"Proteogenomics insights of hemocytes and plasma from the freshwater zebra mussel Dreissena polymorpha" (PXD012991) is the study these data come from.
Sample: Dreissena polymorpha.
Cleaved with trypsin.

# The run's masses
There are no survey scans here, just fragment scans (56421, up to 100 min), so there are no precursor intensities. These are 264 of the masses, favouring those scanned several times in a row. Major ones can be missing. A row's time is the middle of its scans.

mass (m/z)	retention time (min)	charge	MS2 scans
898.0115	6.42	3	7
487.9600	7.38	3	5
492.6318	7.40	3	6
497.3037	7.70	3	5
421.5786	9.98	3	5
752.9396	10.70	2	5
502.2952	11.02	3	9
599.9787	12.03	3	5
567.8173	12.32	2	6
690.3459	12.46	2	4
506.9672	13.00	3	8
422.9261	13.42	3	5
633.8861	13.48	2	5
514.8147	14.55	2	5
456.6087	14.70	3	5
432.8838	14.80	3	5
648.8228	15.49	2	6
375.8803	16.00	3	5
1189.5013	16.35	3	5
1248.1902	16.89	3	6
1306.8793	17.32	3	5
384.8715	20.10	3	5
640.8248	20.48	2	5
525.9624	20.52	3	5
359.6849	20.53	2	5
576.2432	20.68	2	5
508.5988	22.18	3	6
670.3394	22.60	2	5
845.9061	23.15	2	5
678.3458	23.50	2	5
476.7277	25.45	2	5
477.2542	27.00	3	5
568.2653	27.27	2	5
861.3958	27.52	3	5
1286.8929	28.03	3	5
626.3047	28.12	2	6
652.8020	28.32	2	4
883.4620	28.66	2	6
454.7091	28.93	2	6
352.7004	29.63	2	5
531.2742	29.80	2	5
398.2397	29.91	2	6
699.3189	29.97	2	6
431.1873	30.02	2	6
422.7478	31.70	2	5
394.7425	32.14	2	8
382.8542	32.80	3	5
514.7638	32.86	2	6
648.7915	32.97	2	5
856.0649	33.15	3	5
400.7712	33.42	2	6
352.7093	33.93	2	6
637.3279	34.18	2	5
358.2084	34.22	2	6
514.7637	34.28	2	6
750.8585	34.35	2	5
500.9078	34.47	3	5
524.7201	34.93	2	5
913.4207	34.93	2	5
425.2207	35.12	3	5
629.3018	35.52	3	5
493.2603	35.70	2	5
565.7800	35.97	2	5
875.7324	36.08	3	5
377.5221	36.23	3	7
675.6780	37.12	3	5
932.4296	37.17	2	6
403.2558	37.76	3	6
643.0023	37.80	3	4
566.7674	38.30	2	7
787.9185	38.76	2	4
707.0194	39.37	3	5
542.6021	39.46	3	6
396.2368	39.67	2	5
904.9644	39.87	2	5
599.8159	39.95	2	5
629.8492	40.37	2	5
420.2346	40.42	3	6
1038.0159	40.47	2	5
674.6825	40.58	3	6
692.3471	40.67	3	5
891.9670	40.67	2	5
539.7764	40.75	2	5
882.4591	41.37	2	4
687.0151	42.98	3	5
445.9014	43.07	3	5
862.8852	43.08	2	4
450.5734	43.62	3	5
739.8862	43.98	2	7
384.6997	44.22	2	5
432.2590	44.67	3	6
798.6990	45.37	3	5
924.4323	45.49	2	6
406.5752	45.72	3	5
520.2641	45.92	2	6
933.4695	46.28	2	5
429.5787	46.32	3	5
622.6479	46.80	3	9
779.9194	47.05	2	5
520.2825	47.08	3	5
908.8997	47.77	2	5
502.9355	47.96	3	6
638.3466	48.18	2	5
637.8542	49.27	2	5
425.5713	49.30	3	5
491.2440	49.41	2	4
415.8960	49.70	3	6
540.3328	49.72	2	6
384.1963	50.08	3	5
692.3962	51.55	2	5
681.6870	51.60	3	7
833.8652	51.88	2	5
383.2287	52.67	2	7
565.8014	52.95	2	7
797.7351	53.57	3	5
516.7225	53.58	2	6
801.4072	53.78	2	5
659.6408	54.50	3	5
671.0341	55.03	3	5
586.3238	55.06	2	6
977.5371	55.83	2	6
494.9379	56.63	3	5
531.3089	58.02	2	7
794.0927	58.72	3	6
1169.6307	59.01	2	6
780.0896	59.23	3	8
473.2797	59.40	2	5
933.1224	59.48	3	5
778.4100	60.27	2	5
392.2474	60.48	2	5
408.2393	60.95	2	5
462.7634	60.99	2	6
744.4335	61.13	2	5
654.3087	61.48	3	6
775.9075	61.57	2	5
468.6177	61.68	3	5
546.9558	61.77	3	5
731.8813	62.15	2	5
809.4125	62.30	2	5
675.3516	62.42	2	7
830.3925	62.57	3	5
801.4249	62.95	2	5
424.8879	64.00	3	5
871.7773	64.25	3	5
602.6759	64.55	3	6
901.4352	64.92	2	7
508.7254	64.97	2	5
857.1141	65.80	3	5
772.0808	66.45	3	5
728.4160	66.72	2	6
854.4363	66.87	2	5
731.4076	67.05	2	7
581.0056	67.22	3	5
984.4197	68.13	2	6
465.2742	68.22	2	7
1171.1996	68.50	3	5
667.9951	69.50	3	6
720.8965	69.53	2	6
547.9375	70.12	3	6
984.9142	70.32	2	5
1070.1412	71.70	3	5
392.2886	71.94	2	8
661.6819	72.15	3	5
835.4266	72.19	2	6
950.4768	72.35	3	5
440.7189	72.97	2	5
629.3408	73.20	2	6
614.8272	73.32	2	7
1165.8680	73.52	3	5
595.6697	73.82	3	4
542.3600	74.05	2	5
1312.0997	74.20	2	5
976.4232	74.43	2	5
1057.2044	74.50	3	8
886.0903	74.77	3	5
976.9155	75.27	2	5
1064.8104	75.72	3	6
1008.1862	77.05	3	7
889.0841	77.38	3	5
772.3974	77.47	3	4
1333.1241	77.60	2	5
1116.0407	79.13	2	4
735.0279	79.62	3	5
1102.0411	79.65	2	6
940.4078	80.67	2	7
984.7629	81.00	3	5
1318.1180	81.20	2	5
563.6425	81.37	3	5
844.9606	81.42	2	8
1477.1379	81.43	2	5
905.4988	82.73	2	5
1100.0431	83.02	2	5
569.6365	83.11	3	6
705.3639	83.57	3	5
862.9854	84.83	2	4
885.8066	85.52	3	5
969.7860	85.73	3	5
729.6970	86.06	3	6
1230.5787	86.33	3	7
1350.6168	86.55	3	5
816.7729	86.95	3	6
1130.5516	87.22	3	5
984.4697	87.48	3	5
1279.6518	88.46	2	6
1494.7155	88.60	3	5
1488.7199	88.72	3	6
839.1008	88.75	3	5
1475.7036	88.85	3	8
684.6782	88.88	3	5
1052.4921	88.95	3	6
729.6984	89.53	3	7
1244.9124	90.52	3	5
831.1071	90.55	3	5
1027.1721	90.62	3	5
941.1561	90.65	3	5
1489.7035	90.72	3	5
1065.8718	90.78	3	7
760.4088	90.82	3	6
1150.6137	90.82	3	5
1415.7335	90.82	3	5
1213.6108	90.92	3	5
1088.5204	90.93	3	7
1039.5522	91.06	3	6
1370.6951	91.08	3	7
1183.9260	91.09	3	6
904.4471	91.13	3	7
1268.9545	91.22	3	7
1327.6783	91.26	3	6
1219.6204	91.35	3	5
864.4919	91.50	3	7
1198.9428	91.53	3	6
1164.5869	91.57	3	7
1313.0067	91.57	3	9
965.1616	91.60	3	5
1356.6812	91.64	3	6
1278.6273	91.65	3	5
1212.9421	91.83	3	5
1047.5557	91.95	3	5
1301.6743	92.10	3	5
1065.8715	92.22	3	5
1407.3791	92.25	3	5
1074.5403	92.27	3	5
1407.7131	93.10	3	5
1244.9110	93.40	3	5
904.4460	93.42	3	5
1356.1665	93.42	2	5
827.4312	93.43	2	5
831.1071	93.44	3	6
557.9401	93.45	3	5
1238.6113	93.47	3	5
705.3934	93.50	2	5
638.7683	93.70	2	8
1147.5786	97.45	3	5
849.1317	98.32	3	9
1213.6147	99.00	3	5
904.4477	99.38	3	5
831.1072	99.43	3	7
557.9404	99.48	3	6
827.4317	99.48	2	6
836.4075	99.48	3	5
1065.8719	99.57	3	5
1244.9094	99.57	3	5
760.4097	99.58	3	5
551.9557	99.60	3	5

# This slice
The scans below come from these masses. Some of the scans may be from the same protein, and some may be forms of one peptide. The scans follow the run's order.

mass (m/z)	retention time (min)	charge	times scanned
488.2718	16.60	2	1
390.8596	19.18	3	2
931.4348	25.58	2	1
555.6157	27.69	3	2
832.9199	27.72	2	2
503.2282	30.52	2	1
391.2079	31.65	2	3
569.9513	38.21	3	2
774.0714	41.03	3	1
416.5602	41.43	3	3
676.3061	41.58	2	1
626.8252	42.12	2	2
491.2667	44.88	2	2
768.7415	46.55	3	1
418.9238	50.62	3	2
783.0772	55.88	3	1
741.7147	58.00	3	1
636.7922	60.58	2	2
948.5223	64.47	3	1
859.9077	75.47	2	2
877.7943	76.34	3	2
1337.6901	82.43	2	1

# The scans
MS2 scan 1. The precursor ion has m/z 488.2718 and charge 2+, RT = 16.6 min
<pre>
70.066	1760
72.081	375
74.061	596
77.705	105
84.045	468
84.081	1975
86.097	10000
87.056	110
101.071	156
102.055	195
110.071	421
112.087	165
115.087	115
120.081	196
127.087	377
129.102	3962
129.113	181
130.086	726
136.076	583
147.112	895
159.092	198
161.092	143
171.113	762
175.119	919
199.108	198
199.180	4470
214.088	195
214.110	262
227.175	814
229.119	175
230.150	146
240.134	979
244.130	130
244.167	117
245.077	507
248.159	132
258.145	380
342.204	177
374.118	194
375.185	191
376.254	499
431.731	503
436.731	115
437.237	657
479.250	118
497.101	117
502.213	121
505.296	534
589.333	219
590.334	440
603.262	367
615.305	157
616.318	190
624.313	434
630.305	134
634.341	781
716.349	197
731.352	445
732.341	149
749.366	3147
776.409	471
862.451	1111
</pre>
Candidates, best first: {"LLDEEKTK": "secure, 99%"}
Ions assigned: {"y1": 147.112, "y2": 248.159, "y3": 376.254, "y4": 505.296, "y5": 634.341, "y6": 749.366, "y6++": 375.185, "y7": 862.451, "y7++": 431.731, "b2": 227.175, "b3": 342.204, "y1-H2O": 129.102, "y1-NH3": 130.086, "y2-H2O": 230.150, "y6-H2O": 731.352, "y6-NH3": 732.341, "a2": 199.180, "internal LD": 229.119, "internal EK-H2O": 240.134, "internal DE": 245.077, "internal EK": 258.145, "internal DEE": 374.118, "internal DEEK": 502.213, "T immonium": 74.061, "E-H2O immonium": 84.045, "K-NH3 immonium": 84.081, "L/I immonium": 86.097, "E immonium": 102.055}

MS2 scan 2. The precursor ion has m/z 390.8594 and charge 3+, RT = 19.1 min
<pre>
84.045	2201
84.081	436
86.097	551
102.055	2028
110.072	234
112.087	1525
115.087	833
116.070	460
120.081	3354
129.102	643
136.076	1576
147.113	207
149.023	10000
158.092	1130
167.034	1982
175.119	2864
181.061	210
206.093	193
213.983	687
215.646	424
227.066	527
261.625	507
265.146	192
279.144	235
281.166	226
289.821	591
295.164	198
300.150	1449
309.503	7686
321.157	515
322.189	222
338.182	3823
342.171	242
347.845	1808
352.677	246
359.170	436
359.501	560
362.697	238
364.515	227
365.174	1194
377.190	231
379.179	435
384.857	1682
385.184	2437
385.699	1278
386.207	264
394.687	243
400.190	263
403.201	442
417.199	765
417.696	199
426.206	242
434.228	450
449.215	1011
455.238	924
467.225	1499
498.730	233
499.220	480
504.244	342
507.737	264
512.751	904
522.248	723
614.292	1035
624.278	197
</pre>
Candidates, best first: {"EDRRFEYR": "secure, 99%"}
Ions assigned: {"y1": 175.119, "y2": 338.182, "y3": 467.225, "y4": 614.292, "y5++": 385.699, "y6+++": 309.503, "y7+++": 347.845, "b4++": 279.144, "b5++": 352.677, "b6++": 417.199, "b7++": 498.730, "y1-NH3": 158.092, "y2-NH3": 321.157, "y3-H2O": 449.215, "y5-NH3++": 377.190, "y6-NH3++": 455.238, "y7-NH3++": 512.751, "b2-H2O": 227.066, "a1": 102.055, "prec-H2O+++": 384.857, "prec-NH3+++": 385.184, "E-H2O immonium": 84.045, "R-NH3 immonium": 112.087, "F immonium": 120.081, "Y immonium": 136.076}

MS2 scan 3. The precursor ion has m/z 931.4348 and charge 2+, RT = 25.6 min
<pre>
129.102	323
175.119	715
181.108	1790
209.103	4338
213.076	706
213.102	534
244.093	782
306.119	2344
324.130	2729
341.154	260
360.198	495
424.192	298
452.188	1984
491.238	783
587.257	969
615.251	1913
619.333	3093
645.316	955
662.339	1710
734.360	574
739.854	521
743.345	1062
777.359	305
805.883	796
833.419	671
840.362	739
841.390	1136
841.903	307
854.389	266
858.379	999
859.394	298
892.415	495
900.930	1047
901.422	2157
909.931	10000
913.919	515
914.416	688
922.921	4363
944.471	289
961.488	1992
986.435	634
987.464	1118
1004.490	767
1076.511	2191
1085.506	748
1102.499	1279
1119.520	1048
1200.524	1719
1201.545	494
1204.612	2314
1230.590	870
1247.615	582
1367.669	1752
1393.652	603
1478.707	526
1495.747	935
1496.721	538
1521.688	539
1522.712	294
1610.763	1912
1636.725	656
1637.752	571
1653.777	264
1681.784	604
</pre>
Candidates, best first: not identified

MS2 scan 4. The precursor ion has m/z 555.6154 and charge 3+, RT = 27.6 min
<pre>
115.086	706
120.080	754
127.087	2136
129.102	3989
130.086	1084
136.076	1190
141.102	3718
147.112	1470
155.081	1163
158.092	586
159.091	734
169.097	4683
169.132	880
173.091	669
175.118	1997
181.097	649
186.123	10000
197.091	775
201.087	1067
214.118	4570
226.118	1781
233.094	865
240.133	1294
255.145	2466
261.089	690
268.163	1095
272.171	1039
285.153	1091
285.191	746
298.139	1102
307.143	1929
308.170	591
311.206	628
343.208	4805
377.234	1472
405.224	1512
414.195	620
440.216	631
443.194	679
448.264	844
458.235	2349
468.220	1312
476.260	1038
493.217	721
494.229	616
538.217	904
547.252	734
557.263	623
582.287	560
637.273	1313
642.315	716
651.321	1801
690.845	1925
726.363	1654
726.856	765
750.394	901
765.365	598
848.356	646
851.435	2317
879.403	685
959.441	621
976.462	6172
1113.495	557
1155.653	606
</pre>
Candidates, best first: {"NVAPGLHPNKGSWC[Carbamidomethyl]K": "secure, 99%"}
Ions assigned: {"y1": 147.112, "y2": 307.143, "y3": 493.217, "y5": 637.273, "y6": 765.365, "y7": 879.403, "y7++": 440.216, "y8": 976.462, "y9++": 557.263, "y11++": 642.315, "y12++": 690.845, "y13++": 726.363, "b2": 214.118, "b3": 285.153, "y1-H2O": 129.102, "y1-NH3": 130.086, "y8-NH3": 959.441, "b2-NH3": 197.091, "a2": 186.123, "internal APG": 226.118, "internal VAP": 268.163, "internal GLH": 308.170, "internal PGLH": 405.224, "W immonium": 159.091}

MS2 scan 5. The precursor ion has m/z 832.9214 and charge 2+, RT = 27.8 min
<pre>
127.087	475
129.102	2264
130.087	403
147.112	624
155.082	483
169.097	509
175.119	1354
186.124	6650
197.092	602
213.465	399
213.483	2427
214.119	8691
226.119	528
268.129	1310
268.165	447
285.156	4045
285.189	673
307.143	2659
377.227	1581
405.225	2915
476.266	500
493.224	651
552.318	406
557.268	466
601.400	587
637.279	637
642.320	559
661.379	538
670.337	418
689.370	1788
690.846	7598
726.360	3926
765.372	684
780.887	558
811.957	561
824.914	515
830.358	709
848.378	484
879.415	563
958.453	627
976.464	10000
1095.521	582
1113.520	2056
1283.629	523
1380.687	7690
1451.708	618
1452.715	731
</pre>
The same neutral mass as scan 4, in a different charge state and at about the same time. The peaks in common include scan 4's y5, y6, y7, y8, y9++, y11++, y12++ and y13++.
Candidates, best first: {"NVAPGLHPNKGSWC[Carbamidomethyl]K": "secure, 99%"}
Ions assigned: {"y1": 147.112, "y2": 307.143, "y3": 493.224, "y5": 637.279, "y6": 765.372, "y7": 879.415, "y8": 976.464, "y9": 1113.520, "y9++": 557.268, "y11": 1283.629, "y11++": 642.320, "y12": 1380.687, "y12++": 690.846, "y13": 1451.708, "y13++": 726.360, "b2": 214.119, "b3": 285.156, "b6": 552.318, "b7": 689.370, "y1-H2O": 129.102, "y1-NH3": 130.087, "y8-H2O": 958.453, "y9-H2O": 1095.521, "b2-NH3": 197.092, "b3-NH3": 268.129, "a2": 186.124, "a7": 661.379, "internal PG-CO": 127.087, "internal PG": 155.082, "internal AP": 169.097, "internal APG": 226.119, "internal VAP": 268.165, "internal PGLH": 405.225, "y13 M+1": 1452.715}

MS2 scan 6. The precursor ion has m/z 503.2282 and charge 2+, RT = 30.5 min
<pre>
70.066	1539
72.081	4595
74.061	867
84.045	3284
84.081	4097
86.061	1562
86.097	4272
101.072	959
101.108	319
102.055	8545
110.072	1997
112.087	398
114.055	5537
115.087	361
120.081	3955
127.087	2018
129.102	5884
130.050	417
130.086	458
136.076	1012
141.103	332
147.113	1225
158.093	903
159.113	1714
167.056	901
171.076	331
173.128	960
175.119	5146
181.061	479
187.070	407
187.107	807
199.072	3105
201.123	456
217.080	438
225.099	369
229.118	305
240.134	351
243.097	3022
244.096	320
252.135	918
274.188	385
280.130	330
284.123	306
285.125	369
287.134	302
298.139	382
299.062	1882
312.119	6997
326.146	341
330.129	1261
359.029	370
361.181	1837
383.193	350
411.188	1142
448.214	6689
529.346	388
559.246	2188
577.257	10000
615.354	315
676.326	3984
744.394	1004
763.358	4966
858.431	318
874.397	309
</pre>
Candidates, best first: {"[Acetyl]-AESVESGER": "secure, 99%"}
Ions assigned: {"y1": 175.119, "y3": 361.181, "y4": 448.214, "y5": 577.257, "y6": 676.326, "y7": 763.358, "b1": 114.055, "b2": 243.097, "b3": 330.129, "y1-NH3": 158.093, "y2-NH3": 287.134, "y5-H2O": 559.246, "y5-H2O++": 280.130, "y8-H2O": 874.397, "b3-H2O": 312.119, "b4-H2O": 411.188, "a1": 86.061, "internal SV-CO": 159.113, "internal GE": 187.070, "internal SV": 187.107, "internal ES-H2O": 199.072, "internal VE-CO": 201.123, "internal ES": 217.080, "internal VE": 229.118, "V immonium": 72.081, "E-H2O immonium": 84.045, "E immonium": 102.055, "R-NH3 immonium": 112.087}

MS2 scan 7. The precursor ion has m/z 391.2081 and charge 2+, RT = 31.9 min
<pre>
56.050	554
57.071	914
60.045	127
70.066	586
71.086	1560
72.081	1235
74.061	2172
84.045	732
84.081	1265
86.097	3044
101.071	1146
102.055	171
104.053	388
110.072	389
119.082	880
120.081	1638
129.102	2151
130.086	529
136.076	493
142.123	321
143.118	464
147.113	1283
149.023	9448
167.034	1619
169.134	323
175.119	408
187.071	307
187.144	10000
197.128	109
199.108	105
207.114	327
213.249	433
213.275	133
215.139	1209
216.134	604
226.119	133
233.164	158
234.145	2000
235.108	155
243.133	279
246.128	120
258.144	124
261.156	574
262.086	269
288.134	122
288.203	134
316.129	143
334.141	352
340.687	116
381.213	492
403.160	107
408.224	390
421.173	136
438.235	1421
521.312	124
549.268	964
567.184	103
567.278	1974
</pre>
Candidates, best first: {"TLEGFSK": "secure, 99%"}
Ions assigned: {"y1": 147.113, "y2": 234.145, "y3": 381.213, "y4": 438.235, "y5": 567.278, "y6++": 340.687, "b2": 215.139, "y1-H2O": 129.102, "y1-NH3": 130.086, "y2-H2O": 216.134, "y5-H2O": 549.268, "b2-H2O": 197.128, "a1": 74.061, "a2": 187.144, "internal EG": 187.071, "internal FS-CO": 207.114, "internal FS": 235.108, "internal LE": 243.133, "internal EGF-H2O": 316.129, "internal EGF": 334.141, "internal EGFS": 421.173, "S immonium": 60.045, "E-H2O immonium": 84.045, "K-NH3 immonium": 84.081, "L/I immonium": 86.097, "E immonium": 102.055, "F immonium": 120.081}

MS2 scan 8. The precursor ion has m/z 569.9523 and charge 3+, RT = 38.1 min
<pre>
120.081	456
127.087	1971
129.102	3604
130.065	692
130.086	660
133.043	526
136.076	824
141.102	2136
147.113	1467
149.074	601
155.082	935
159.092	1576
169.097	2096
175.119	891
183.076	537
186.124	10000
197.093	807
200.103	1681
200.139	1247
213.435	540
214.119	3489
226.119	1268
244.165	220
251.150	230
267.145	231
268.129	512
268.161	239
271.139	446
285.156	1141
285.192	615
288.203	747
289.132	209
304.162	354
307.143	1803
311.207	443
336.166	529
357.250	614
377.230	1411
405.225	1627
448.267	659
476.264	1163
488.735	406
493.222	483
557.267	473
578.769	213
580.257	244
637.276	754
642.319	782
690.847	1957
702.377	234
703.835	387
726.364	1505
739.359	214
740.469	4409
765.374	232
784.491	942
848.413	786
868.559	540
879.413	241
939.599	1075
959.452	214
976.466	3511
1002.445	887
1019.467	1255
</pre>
Candidates, best first: none found

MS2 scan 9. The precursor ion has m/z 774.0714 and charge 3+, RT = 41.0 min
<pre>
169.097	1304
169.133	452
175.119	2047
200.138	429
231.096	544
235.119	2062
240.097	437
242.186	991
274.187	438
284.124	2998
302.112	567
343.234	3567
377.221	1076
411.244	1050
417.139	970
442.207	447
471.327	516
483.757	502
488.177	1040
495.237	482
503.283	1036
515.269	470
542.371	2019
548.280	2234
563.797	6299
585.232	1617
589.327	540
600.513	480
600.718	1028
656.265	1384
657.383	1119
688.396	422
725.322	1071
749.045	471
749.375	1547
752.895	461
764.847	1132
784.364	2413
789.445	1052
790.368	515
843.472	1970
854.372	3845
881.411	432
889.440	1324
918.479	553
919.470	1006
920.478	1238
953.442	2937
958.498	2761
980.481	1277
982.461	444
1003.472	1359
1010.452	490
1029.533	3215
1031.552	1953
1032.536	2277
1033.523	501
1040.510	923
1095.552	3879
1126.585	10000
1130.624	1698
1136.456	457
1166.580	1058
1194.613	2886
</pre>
Candidates, best first: {"IKPHLM[Oxidation]TEEVPADWDAKPVK": "secure, 99%"}
Ions assigned: {"y3": 343.234, "y4": 471.327, "y5": 542.371, "y6": 657.383, "y7": 843.472, "y8": 958.498, "y9": 1029.533, "y9++": 515.269, "y10": 1126.585, "y10++": 563.797, "b2": 242.186, "b8++": 483.757, "b9": 1095.552, "b9++": 548.280, "b10": 1194.613, "b9-CH4SO": 1031.552, "b10-CH4SO": 1130.624, "b15-NH3++": 881.411, "b17-H2O++": 980.481, "internal PA": 169.097, "internal AK": 200.138, "internal TE": 231.096, "internal PH": 235.119, "internal PAD": 284.124, "internal DW": 302.112, "internal DWD": 417.139, "internal ADWD": 488.177, "internal PHLM[Oxidation]": 495.237, "internal PADWD": 585.232, "internal PADWDA": 656.265}

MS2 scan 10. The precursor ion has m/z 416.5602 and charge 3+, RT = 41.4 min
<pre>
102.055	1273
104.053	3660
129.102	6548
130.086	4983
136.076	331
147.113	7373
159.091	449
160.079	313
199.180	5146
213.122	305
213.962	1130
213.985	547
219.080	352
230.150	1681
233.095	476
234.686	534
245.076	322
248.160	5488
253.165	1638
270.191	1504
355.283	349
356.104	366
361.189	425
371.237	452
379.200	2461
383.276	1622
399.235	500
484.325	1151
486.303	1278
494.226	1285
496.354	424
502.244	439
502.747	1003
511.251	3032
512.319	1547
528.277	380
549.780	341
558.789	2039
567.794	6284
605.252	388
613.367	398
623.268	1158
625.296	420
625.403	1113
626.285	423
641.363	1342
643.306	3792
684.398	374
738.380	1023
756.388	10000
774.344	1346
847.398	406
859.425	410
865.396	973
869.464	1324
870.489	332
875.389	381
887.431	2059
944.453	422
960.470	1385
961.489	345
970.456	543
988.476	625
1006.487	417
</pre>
Candidates, best first: {"LIRLEEDMTK": "secure, 99%"}
Ions assigned: {"y1": 147.113, "y2": 248.160, "y3": 379.200, "y4": 494.226, "y5": 623.268, "y7": 865.396, "y8++": 511.251, "y9++": 567.794, "b3": 383.276, "b5": 625.403, "b7": 869.464, "y1-H2O": 129.102, "y1-NH3": 130.086, "y2-H2O": 230.150, "y3-H2O": 361.189, "y8-H2O++": 502.244, "y9-H2O++": 558.789, "a2": 199.180, "a3": 355.283, "internal MT": 233.095, "internal ED": 245.076, "internal IR": 270.191, "internal RLE": 399.235, "internal IRLE": 512.319, "internal RLEE": 528.277, "E immonium": 102.055, "M immonium": 104.053}

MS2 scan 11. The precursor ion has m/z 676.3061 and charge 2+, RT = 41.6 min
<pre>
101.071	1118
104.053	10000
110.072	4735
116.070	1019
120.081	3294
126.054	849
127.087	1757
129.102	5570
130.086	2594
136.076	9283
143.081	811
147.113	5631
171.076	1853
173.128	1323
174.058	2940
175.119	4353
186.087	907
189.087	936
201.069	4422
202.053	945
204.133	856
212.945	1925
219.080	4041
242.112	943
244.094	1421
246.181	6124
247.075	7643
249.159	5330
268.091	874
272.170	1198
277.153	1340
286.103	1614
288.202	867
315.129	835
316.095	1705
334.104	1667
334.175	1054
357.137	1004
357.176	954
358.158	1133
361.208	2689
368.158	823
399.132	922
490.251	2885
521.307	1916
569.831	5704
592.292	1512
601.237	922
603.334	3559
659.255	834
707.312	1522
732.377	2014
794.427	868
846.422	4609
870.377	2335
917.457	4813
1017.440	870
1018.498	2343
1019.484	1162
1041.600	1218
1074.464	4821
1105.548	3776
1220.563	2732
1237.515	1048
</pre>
Candidates, best first: {"MDSTANELEDVK": "secure, 99%"}
Ions assigned: {"y1": 147.113, "y2": 246.181, "y3": 361.208, "y4": 490.251, "y5": 603.334, "y6": 732.377, "y7": 846.422, "y8": 917.457, "y9": 1018.498, "y11": 1220.563, "b2": 247.075, "b3": 334.104, "y1-H2O": 129.102, "y1-NH3": 130.086, "b3-H2O": 316.095, "a2": 219.080, "internal ST-H2O": 171.076, "internal AN": 186.087, "internal ST": 189.087, "internal NE": 244.094, "internal ANE": 315.129, "internal NEL": 357.176, "internal LED": 358.158, "M immonium": 104.053}

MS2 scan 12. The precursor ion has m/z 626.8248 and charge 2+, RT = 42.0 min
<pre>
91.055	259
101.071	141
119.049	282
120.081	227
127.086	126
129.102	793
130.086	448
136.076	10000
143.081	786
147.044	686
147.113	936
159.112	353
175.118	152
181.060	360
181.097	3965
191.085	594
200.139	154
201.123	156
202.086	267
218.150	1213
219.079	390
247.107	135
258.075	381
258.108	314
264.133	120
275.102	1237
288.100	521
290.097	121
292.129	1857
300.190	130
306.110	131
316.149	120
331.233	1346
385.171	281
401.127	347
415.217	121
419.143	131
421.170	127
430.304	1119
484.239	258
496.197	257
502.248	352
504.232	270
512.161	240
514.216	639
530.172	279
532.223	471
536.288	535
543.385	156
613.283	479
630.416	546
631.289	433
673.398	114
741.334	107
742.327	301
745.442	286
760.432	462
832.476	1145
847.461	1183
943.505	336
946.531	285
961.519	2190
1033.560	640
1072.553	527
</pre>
Candidates, best first: {"YQESDSIVIAK": "secure, 99%"}
Ions assigned: {"y1": 147.113, "y2": 218.150, "y3": 331.233, "y4": 430.304, "y5": 543.385, "y6": 630.416, "y7": 745.442, "y8": 832.476, "y9": 961.519, "b2": 292.129, "b3": 421.170, "y1-H2O": 129.102, "y1-NH3": 130.086, "y2-H2O": 200.139, "y2-NH3": 201.123, "y9-H2O": 943.505, "y10-NH3": 1072.553, "y10-H2O++": 536.288, "b2-NH3": 275.102, "a2": 264.133, "internal QE": 258.108, "internal SDS": 290.097, "internal SIV": 300.190, "internal DSI": 316.149, "internal DSIV": 415.217, "internal ESDS": 419.143, "Q immonium": 101.071, "Y immonium": 136.076}
Another precursor seems to contribute: SMSVSSSVNVVR/2 at m/z 626.32, with y1 175.118, b2 219.079, b3 306.110, y6 673.398, y7 760.432, y8 847.461, y9 946.531, y10 1033.560

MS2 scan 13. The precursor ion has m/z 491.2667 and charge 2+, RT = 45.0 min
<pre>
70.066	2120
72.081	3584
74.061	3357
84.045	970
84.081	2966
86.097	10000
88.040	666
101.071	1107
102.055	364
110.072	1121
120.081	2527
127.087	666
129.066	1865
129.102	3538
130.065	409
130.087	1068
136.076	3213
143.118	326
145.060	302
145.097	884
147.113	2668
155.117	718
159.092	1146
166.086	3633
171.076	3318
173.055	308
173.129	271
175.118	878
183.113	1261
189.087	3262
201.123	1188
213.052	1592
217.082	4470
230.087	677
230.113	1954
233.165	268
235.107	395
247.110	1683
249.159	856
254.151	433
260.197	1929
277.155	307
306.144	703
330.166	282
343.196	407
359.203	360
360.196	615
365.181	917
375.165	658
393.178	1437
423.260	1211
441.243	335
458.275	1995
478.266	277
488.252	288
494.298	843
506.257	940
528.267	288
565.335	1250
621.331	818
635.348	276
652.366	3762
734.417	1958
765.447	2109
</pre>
Candidates, best first: {"TDLSAAYIK": "secure, 99%"}
Ions assigned: {"y1": 147.113, "y2": 260.197, "y3": 423.260, "y4": 494.298, "y5": 565.335, "y6": 652.366, "y7": 765.447, "b2": 217.082, "b3": 330.166, "y1-H2O": 129.102, "y1-NH3": 130.087, "a1": 74.061, "a2": 189.087, "internal LS-CO": 173.129, "internal LS-H2O": 183.113, "internal LS": 201.123, "internal SAA": 230.113, "internal AY": 235.107, "internal YI-CO": 249.159, "internal YI": 277.155, "internal AAY": 306.144, "internal LSAA": 343.196, "internal SAAY": 393.178, "K-NH3 immonium": 84.081, "L/I immonium": 86.097, "D immonium": 88.040, "Y immonium": 136.076}

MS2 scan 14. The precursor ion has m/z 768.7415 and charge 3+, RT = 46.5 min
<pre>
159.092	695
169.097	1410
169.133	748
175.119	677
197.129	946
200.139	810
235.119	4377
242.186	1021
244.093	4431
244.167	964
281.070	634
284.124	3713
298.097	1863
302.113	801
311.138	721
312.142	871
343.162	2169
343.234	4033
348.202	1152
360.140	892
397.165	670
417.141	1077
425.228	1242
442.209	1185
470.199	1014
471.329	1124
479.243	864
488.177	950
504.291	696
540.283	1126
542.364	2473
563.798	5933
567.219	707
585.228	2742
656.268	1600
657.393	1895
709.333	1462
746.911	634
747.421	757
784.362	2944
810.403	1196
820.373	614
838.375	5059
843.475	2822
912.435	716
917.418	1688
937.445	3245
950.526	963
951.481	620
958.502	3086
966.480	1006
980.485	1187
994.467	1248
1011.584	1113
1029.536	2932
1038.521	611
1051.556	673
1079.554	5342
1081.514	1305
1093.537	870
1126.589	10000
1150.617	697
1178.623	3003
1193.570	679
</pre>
Relative to scan 9, this peptide measures about 15.99 Da lighter. Shared peaks include that scan's y4, y5, y6, y7, y8, y9, y10 and y10++. Moved by the same mass, divided by the ion's charge: scan 9's b9 to 1079.554, b9++ to 540.283, b10 to 1178.623.
Candidates, best first: {"IKPHLMTEEVPADWDAKPVK": "secure, 99%"}
Ions assigned: {"y3": 343.234, "y4": 471.329, "y5": 542.364, "y6": 657.393, "y7": 843.475, "y8": 958.502, "y9": 1029.536, "y10": 1126.589, "y10++": 563.798, "b2": 242.186, "b9": 1079.554, "b9++": 540.283, "b10": 1178.623, "a9": 1051.556, "internal PA": 169.097, "internal VP-CO": 169.133, "internal VP": 197.129, "internal AK": 200.139, "internal PH": 235.119, "internal PAD": 284.124, "internal DW": 302.113, "internal PHL": 348.202, "internal TEE": 360.140, "internal DWD": 417.141, "internal PHLM": 479.243, "internal ADWD": 488.177, "internal PADWD": 585.228, "internal PADWDA": 656.268, "internal PHLMTE": 709.333, "W immonium": 159.092}

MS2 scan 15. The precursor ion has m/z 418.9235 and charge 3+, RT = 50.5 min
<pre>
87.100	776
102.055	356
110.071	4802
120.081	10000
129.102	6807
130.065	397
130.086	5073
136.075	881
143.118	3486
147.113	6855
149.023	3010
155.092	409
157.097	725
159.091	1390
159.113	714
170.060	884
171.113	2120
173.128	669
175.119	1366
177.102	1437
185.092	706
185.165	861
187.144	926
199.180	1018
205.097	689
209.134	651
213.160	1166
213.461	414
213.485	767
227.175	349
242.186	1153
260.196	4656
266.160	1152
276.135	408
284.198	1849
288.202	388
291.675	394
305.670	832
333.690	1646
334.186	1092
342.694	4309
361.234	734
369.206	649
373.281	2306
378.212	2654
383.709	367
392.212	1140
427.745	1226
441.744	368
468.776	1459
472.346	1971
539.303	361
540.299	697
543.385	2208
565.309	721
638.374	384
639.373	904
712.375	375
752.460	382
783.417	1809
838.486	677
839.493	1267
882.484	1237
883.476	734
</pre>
Candidates, best first: {"HKLEGFAVLLK": "secure, 99%"}
Ions assigned: {"y1": 147.113, "y2": 260.196, "y3": 373.281, "y3++": 187.144, "y4": 472.346, "y5": 543.385, "b2": 266.160, "b5": 565.309, "b6": 712.375, "b7": 783.417, "b7++": 392.212, "b8": 882.484, "b8++": 441.744, "y1-H2O": 129.102, "y1-NH3": 130.086, "y2-H2O": 242.186, "b3-H2O": 361.234, "internal AV-CO": 143.118, "internal AV": 171.113, "internal GF-CO": 177.102, "internal VL-CO": 185.165, "internal LL-CO": 199.180, "internal GF": 205.097, "internal VL": 213.160, "internal LL": 227.175, "internal GFA": 276.135, "internal AVL": 284.198, "E immonium": 102.055, "H immonium": 110.071, "F immonium": 120.081}

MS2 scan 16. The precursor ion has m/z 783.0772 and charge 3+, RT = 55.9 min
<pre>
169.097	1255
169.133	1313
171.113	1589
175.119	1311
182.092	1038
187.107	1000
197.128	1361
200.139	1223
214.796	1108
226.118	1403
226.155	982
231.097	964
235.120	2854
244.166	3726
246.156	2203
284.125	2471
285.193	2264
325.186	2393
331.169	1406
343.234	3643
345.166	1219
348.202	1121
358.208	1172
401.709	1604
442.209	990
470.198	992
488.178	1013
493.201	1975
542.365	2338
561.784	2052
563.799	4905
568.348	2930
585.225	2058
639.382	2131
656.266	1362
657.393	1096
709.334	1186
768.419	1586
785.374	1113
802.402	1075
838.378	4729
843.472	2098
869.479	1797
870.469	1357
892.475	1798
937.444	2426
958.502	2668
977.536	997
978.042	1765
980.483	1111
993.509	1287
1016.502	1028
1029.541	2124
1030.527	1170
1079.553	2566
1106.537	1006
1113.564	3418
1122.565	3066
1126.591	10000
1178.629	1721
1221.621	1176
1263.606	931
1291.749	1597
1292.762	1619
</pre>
Compared with scan 14, this peptide measures about 43.01 Da heavier. Recurring here: that scan's y3, y5, y6, y7, y8, y9, y10 and y10++. Shifted by that mass, divided by the ion's charge: that scan's b2 to 285.193, b9 to 1122.565, b9++ to 561.784, b10 to 1221.621.
Candidates, best first: {"IK[Carbamyl]PHLMTEEVPADWDAKPVK": "probable, 85%", "anything else": "outside chance, 15%"}
Ions assigned: {"y3": 343.234, "y5": 542.365, "y6": 657.393, "y7": 843.472, "y8": 958.502, "y9": 1029.541, "y10": 1126.591, "y10++": 563.799, "b2": 285.193, "b8": 993.509, "b9": 1122.565, "b9++": 561.784, "b10": 1221.621, "y6-H2O": 639.382, "internal PAD": 284.125, "internal PHL": 348.202, "internal ADWD": 488.178, "internal PADWDA": 656.266, "internal PHLMTE": 709.334}

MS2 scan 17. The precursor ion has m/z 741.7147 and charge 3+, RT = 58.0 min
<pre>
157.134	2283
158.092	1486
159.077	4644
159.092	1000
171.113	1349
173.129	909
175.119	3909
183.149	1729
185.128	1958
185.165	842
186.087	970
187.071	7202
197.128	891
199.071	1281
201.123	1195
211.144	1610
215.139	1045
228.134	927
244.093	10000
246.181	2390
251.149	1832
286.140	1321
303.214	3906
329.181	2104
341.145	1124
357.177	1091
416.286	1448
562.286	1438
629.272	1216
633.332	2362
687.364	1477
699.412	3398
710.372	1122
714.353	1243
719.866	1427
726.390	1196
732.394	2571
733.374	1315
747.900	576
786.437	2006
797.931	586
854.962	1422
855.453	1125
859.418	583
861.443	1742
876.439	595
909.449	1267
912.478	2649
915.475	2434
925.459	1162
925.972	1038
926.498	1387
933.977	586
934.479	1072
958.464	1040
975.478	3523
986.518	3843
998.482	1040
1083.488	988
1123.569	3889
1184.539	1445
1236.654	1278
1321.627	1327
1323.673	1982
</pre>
Candidates, best first: {"DAGIDGTVK[Carbamyl]SIHAESPGEGIVK": "probable, 85%", "anything else": "outside chance, 15%"}
Ions assigned: {"y2": 246.181, "y4": 416.286, "y7": 699.412, "y8": 786.437, "y9": 915.475, "y10": 986.518, "y11": 1123.569, "y11++": 562.286, "y12": 1236.654, "y13": 1323.673, "y14++": 747.900, "y18++": 933.977, "b2": 187.071, "b3": 244.093, "b4": 357.177, "y18-NH3++": 925.459, "a2": 159.077, "a4": 329.181, "internal GI": 171.113, "internal TV-CO": 173.129, "internal TV": 201.123, "internal IH": 251.149, "internal GID": 286.140, "internal PGEG": 341.145, "y18++ M+1": 934.479}

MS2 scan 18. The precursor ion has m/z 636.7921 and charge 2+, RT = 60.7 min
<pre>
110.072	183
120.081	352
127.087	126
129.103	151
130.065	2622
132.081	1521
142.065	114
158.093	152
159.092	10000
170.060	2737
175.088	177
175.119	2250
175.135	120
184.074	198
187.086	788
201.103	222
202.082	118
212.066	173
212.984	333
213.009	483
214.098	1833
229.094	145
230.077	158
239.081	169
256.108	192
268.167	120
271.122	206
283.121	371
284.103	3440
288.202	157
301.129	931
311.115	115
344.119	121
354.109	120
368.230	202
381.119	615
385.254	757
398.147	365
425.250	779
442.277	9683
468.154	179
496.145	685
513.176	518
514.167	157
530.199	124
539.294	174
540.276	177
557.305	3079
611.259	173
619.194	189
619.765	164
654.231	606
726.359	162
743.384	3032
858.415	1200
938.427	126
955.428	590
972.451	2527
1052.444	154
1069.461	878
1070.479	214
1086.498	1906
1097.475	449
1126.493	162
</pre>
Candidates, best first: {"WNNDWDGPLR": "secure, 99%"}
Ions assigned: {"y1": 175.119, "y2": 288.202, "y3": 385.254, "y4": 442.277, "y5": 557.305, "y6": 743.384, "y7": 858.415, "y8": 972.451, "y9": 1086.498, "b2": 301.129, "b4": 530.199, "y1-NH3": 158.093, "y3-NH3": 368.230, "y4-NH3": 425.250, "y5-H2O": 539.294, "y5-NH3": 540.276, "y6-NH3": 726.359, "y8-NH3": 955.428, "y9-NH3": 1069.461, "b2-H2O": 283.121, "b2-NH3": 284.103, "b3-NH3": 398.147, "b4-NH3": 513.176, "internal ND-CO": 202.082, "internal NN": 229.094, "internal ND": 230.077, "internal GPL": 268.167, "internal NND": 344.119, "W immonium": 159.092}

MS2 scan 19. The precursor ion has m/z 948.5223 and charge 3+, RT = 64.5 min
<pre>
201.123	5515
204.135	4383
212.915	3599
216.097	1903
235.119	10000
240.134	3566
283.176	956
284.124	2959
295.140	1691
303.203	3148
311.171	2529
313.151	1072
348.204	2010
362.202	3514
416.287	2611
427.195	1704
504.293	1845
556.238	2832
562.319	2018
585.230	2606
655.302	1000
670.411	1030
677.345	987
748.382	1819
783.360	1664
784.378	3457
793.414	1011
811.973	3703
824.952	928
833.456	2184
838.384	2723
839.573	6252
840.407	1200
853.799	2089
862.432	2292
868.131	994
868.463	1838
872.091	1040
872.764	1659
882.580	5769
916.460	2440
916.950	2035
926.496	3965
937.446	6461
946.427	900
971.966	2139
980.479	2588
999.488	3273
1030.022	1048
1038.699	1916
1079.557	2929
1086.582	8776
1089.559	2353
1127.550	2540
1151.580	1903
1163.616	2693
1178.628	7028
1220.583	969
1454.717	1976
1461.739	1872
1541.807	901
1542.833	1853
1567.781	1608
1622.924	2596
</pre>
Candidates, best first: none found

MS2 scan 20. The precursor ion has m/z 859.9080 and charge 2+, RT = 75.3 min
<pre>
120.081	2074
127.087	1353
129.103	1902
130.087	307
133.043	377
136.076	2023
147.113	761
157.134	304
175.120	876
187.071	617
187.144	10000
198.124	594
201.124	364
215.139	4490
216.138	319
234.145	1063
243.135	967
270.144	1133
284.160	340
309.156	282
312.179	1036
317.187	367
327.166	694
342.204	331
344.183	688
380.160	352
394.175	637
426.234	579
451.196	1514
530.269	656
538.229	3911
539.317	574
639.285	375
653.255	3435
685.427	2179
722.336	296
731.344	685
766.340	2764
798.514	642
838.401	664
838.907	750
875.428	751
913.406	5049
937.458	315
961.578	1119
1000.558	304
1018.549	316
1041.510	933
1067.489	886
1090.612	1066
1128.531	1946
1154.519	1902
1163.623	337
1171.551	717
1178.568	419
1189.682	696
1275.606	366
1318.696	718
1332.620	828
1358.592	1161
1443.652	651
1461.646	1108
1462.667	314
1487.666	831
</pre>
Candidates, best first: unknown

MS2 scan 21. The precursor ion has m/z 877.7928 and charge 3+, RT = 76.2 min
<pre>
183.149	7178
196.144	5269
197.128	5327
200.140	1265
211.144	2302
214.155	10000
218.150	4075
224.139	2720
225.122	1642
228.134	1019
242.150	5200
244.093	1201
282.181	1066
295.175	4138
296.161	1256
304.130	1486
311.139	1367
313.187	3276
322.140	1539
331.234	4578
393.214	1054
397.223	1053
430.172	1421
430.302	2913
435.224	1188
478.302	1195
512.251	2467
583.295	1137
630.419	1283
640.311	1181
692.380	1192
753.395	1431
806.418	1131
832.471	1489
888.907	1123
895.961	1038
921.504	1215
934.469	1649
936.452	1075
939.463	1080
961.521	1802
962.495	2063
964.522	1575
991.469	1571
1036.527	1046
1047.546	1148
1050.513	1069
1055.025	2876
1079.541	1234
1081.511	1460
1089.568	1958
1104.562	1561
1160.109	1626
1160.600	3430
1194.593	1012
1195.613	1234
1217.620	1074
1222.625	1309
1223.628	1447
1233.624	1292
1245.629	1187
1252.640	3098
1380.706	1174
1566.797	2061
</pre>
Against scan 12, the neutral mass is about 1378.72 Da heavier. Shared peaks include scan 12's y2, y3, y4, y6, y8 and y9.
Candidates, best first: {"QIAPIWDQLGEKYQESDSIVIAK": "secure, 99%"}
Ions assigned: {"y2": 218.150, "y3": 331.234, "y4": 430.302, "y6": 630.419, "y8": 832.471, "y9": 961.521, "y10": 1089.568, "y11": 1252.640, "y14": 1566.797, "y18++": 1055.025, "y21++": 1195.613, "b2": 242.150, "b3": 313.187, "y2-H2O": 200.140, "y16-NH3++": 895.961, "b2-H2O": 224.139, "b2-NH3": 225.122, "b3-H2O": 295.175, "b3-NH3": 296.161, "b4-NH3": 393.214, "b6-NH3": 692.380, "b7-H2O": 806.418, "b8-H2O": 934.469, "b11-H2O": 1233.624, "a2": 214.155, "internal PI-CO": 183.149, "internal PI": 211.144, "internal DQ": 244.093, "internal IAP": 282.181, "internal PIW": 397.223, "internal WDQ": 430.172, "internal PIWD": 512.251, "internal PIWDQ": 640.311, "internal PIWDQL": 753.395}

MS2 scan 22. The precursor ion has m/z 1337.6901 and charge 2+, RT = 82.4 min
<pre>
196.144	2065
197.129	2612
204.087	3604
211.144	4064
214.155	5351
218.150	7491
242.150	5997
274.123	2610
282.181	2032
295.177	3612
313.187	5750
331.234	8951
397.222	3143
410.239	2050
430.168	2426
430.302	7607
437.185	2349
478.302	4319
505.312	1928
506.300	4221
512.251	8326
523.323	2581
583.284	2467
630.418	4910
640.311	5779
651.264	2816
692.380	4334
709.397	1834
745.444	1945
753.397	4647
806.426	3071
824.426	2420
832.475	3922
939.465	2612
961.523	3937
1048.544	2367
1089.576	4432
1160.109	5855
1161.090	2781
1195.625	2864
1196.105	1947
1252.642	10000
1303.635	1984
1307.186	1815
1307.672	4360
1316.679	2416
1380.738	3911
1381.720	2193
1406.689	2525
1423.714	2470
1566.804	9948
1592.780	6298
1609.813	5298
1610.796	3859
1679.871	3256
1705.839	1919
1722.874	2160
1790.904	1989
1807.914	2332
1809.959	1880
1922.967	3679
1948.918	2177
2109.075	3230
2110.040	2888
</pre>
Relative to scan 21, the neutral mass is about 43.01 Da heavier. Shared peaks include scan 21's y2, y3, y4, y6, y8, y9, y10 and y11. Shifted by that mass: that scan's y14 to 1609.813.
Candidates, best first: {"QIAPIWDQLGEK[Carbamyl]YQESDSIVIAK": "probable, 85%", "anything else": "outside chance, 15%"}
Ions assigned: {"y2": 218.150, "y3": 331.234, "y4": 430.302, "y6": 630.418, "y7": 745.444, "y8": 832.475, "y9": 961.523, "y10": 1089.576, "y11": 1252.642, "y14": 1609.813, "y15": 1722.874, "b2": 242.150, "b3": 313.187, "b4": 410.239, "b5": 523.323, "b6": 709.397, "b7": 824.426, "y14-NH3": 1592.780, "b3-H2O": 295.177, "b5-H2O": 505.312, "b5-NH3": 506.300, "b6-NH3": 692.380, "b7-H2O": 806.426, "b9-NH3": 1048.544, "a2": 214.155, "internal PI": 211.144, "internal IAP": 282.181, "internal PIW": 397.222, "internal WDQ": 430.168, "internal PIWD": 512.251, "internal PIWDQ": 640.311, "internal PIWDQL": 753.397}

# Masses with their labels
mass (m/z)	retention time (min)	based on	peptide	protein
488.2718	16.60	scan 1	LLDEEKTK	UspA domain-containing protein (A0A9D4S5V4)
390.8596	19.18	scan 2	EDRRFEYR	Dermatopontin (A0A9D4N9X5)
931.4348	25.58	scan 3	not assigned	-
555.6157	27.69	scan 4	NVAPGLHPNKGSWC[Carbamidomethyl]K	Dermatopontin (A0A9D4N9X5)
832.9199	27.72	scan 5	NVAPGLHPNKGSWC[Carbamidomethyl]K	Dermatopontin (A0A9D4N9X5)
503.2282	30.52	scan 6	[Acetyl]-AESVESGER	UspA domain-containing protein (A0A9D4S5V4)
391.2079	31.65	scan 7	TLEGFSK	Protein disulfide-isomerase (A0A9D4M3R1)
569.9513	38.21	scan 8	not assigned	-
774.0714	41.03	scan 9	IKPHLM[Oxidation]TEEVPADWDAKPVK	Protein disulfide-isomerase (A0A9D4M3R1)
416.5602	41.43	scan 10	LIRLEEDMTK	Protein disulfide-isomerase (A0A9D4M3R1)
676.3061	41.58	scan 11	MDSTANELEDVK	Protein disulfide-isomerase (A0A9D4M3R1)
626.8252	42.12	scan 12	YQESDSIVIAK	Protein disulfide-isomerase (A0A9D4M3R1)
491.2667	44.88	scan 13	TDLSAAYIK	Protein disulfide-isomerase (A0A9D4M3R1)
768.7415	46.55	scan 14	IKPHLMTEEVPADWDAKPVK	Protein disulfide-isomerase (A0A9D4M3R1)
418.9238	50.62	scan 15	HKLEGFAVLLK	UspA domain-containing protein (A0A9D4S5V4)
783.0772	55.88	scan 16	IK[Carbamyl]PHLMTEEVPADWDAKPVK	Protein disulfide-isomerase (A0A9D4M3R1)
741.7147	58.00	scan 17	DAGIDGTVK[Carbamyl]SIHAESPGEGIVK	UspA domain-containing protein (A0A9D4S5V4)
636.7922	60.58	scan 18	WNNDWDGPLR	Dermatopontin (A0A9D4N9X5)
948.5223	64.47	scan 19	not assigned	-
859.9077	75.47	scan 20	not assigned	-
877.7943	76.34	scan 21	QIAPIWDQLGEKYQESDSIVIAK	Protein disulfide-isomerase (A0A9D4M3R1)
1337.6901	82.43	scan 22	QIAPIWDQLGEK[Carbamyl]YQESDSIVIAK	Protein disulfide-isomerase (A0A9D4M3R1)

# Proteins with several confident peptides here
- Scans 1, 6, 15 and 17: 4 peptides of UspA domain-containing protein (DPMN_016795, A0A9D4S5V4). These scans cover residues 2-10, 72-79 and 82-114 of its 165 residues.
- Scans 2, 4, 5 and 18: 3 peptides of Dermatopontin (DPMN_014567, A0A9D4N9X5). These scans cover residues 20-29, 60-74 and 162-169 of its 177 residues.
- Scans 7, 9, 10, 11, 12, 13, 14, 16, 21 and 22: 7 peptides of Protein disulfide-isomerase (DPMN_032325, A0A9D4M3R1). These scans cover residues 313-322, 328-336, 347-366, 398-432 and 457-463 of its 505 residues.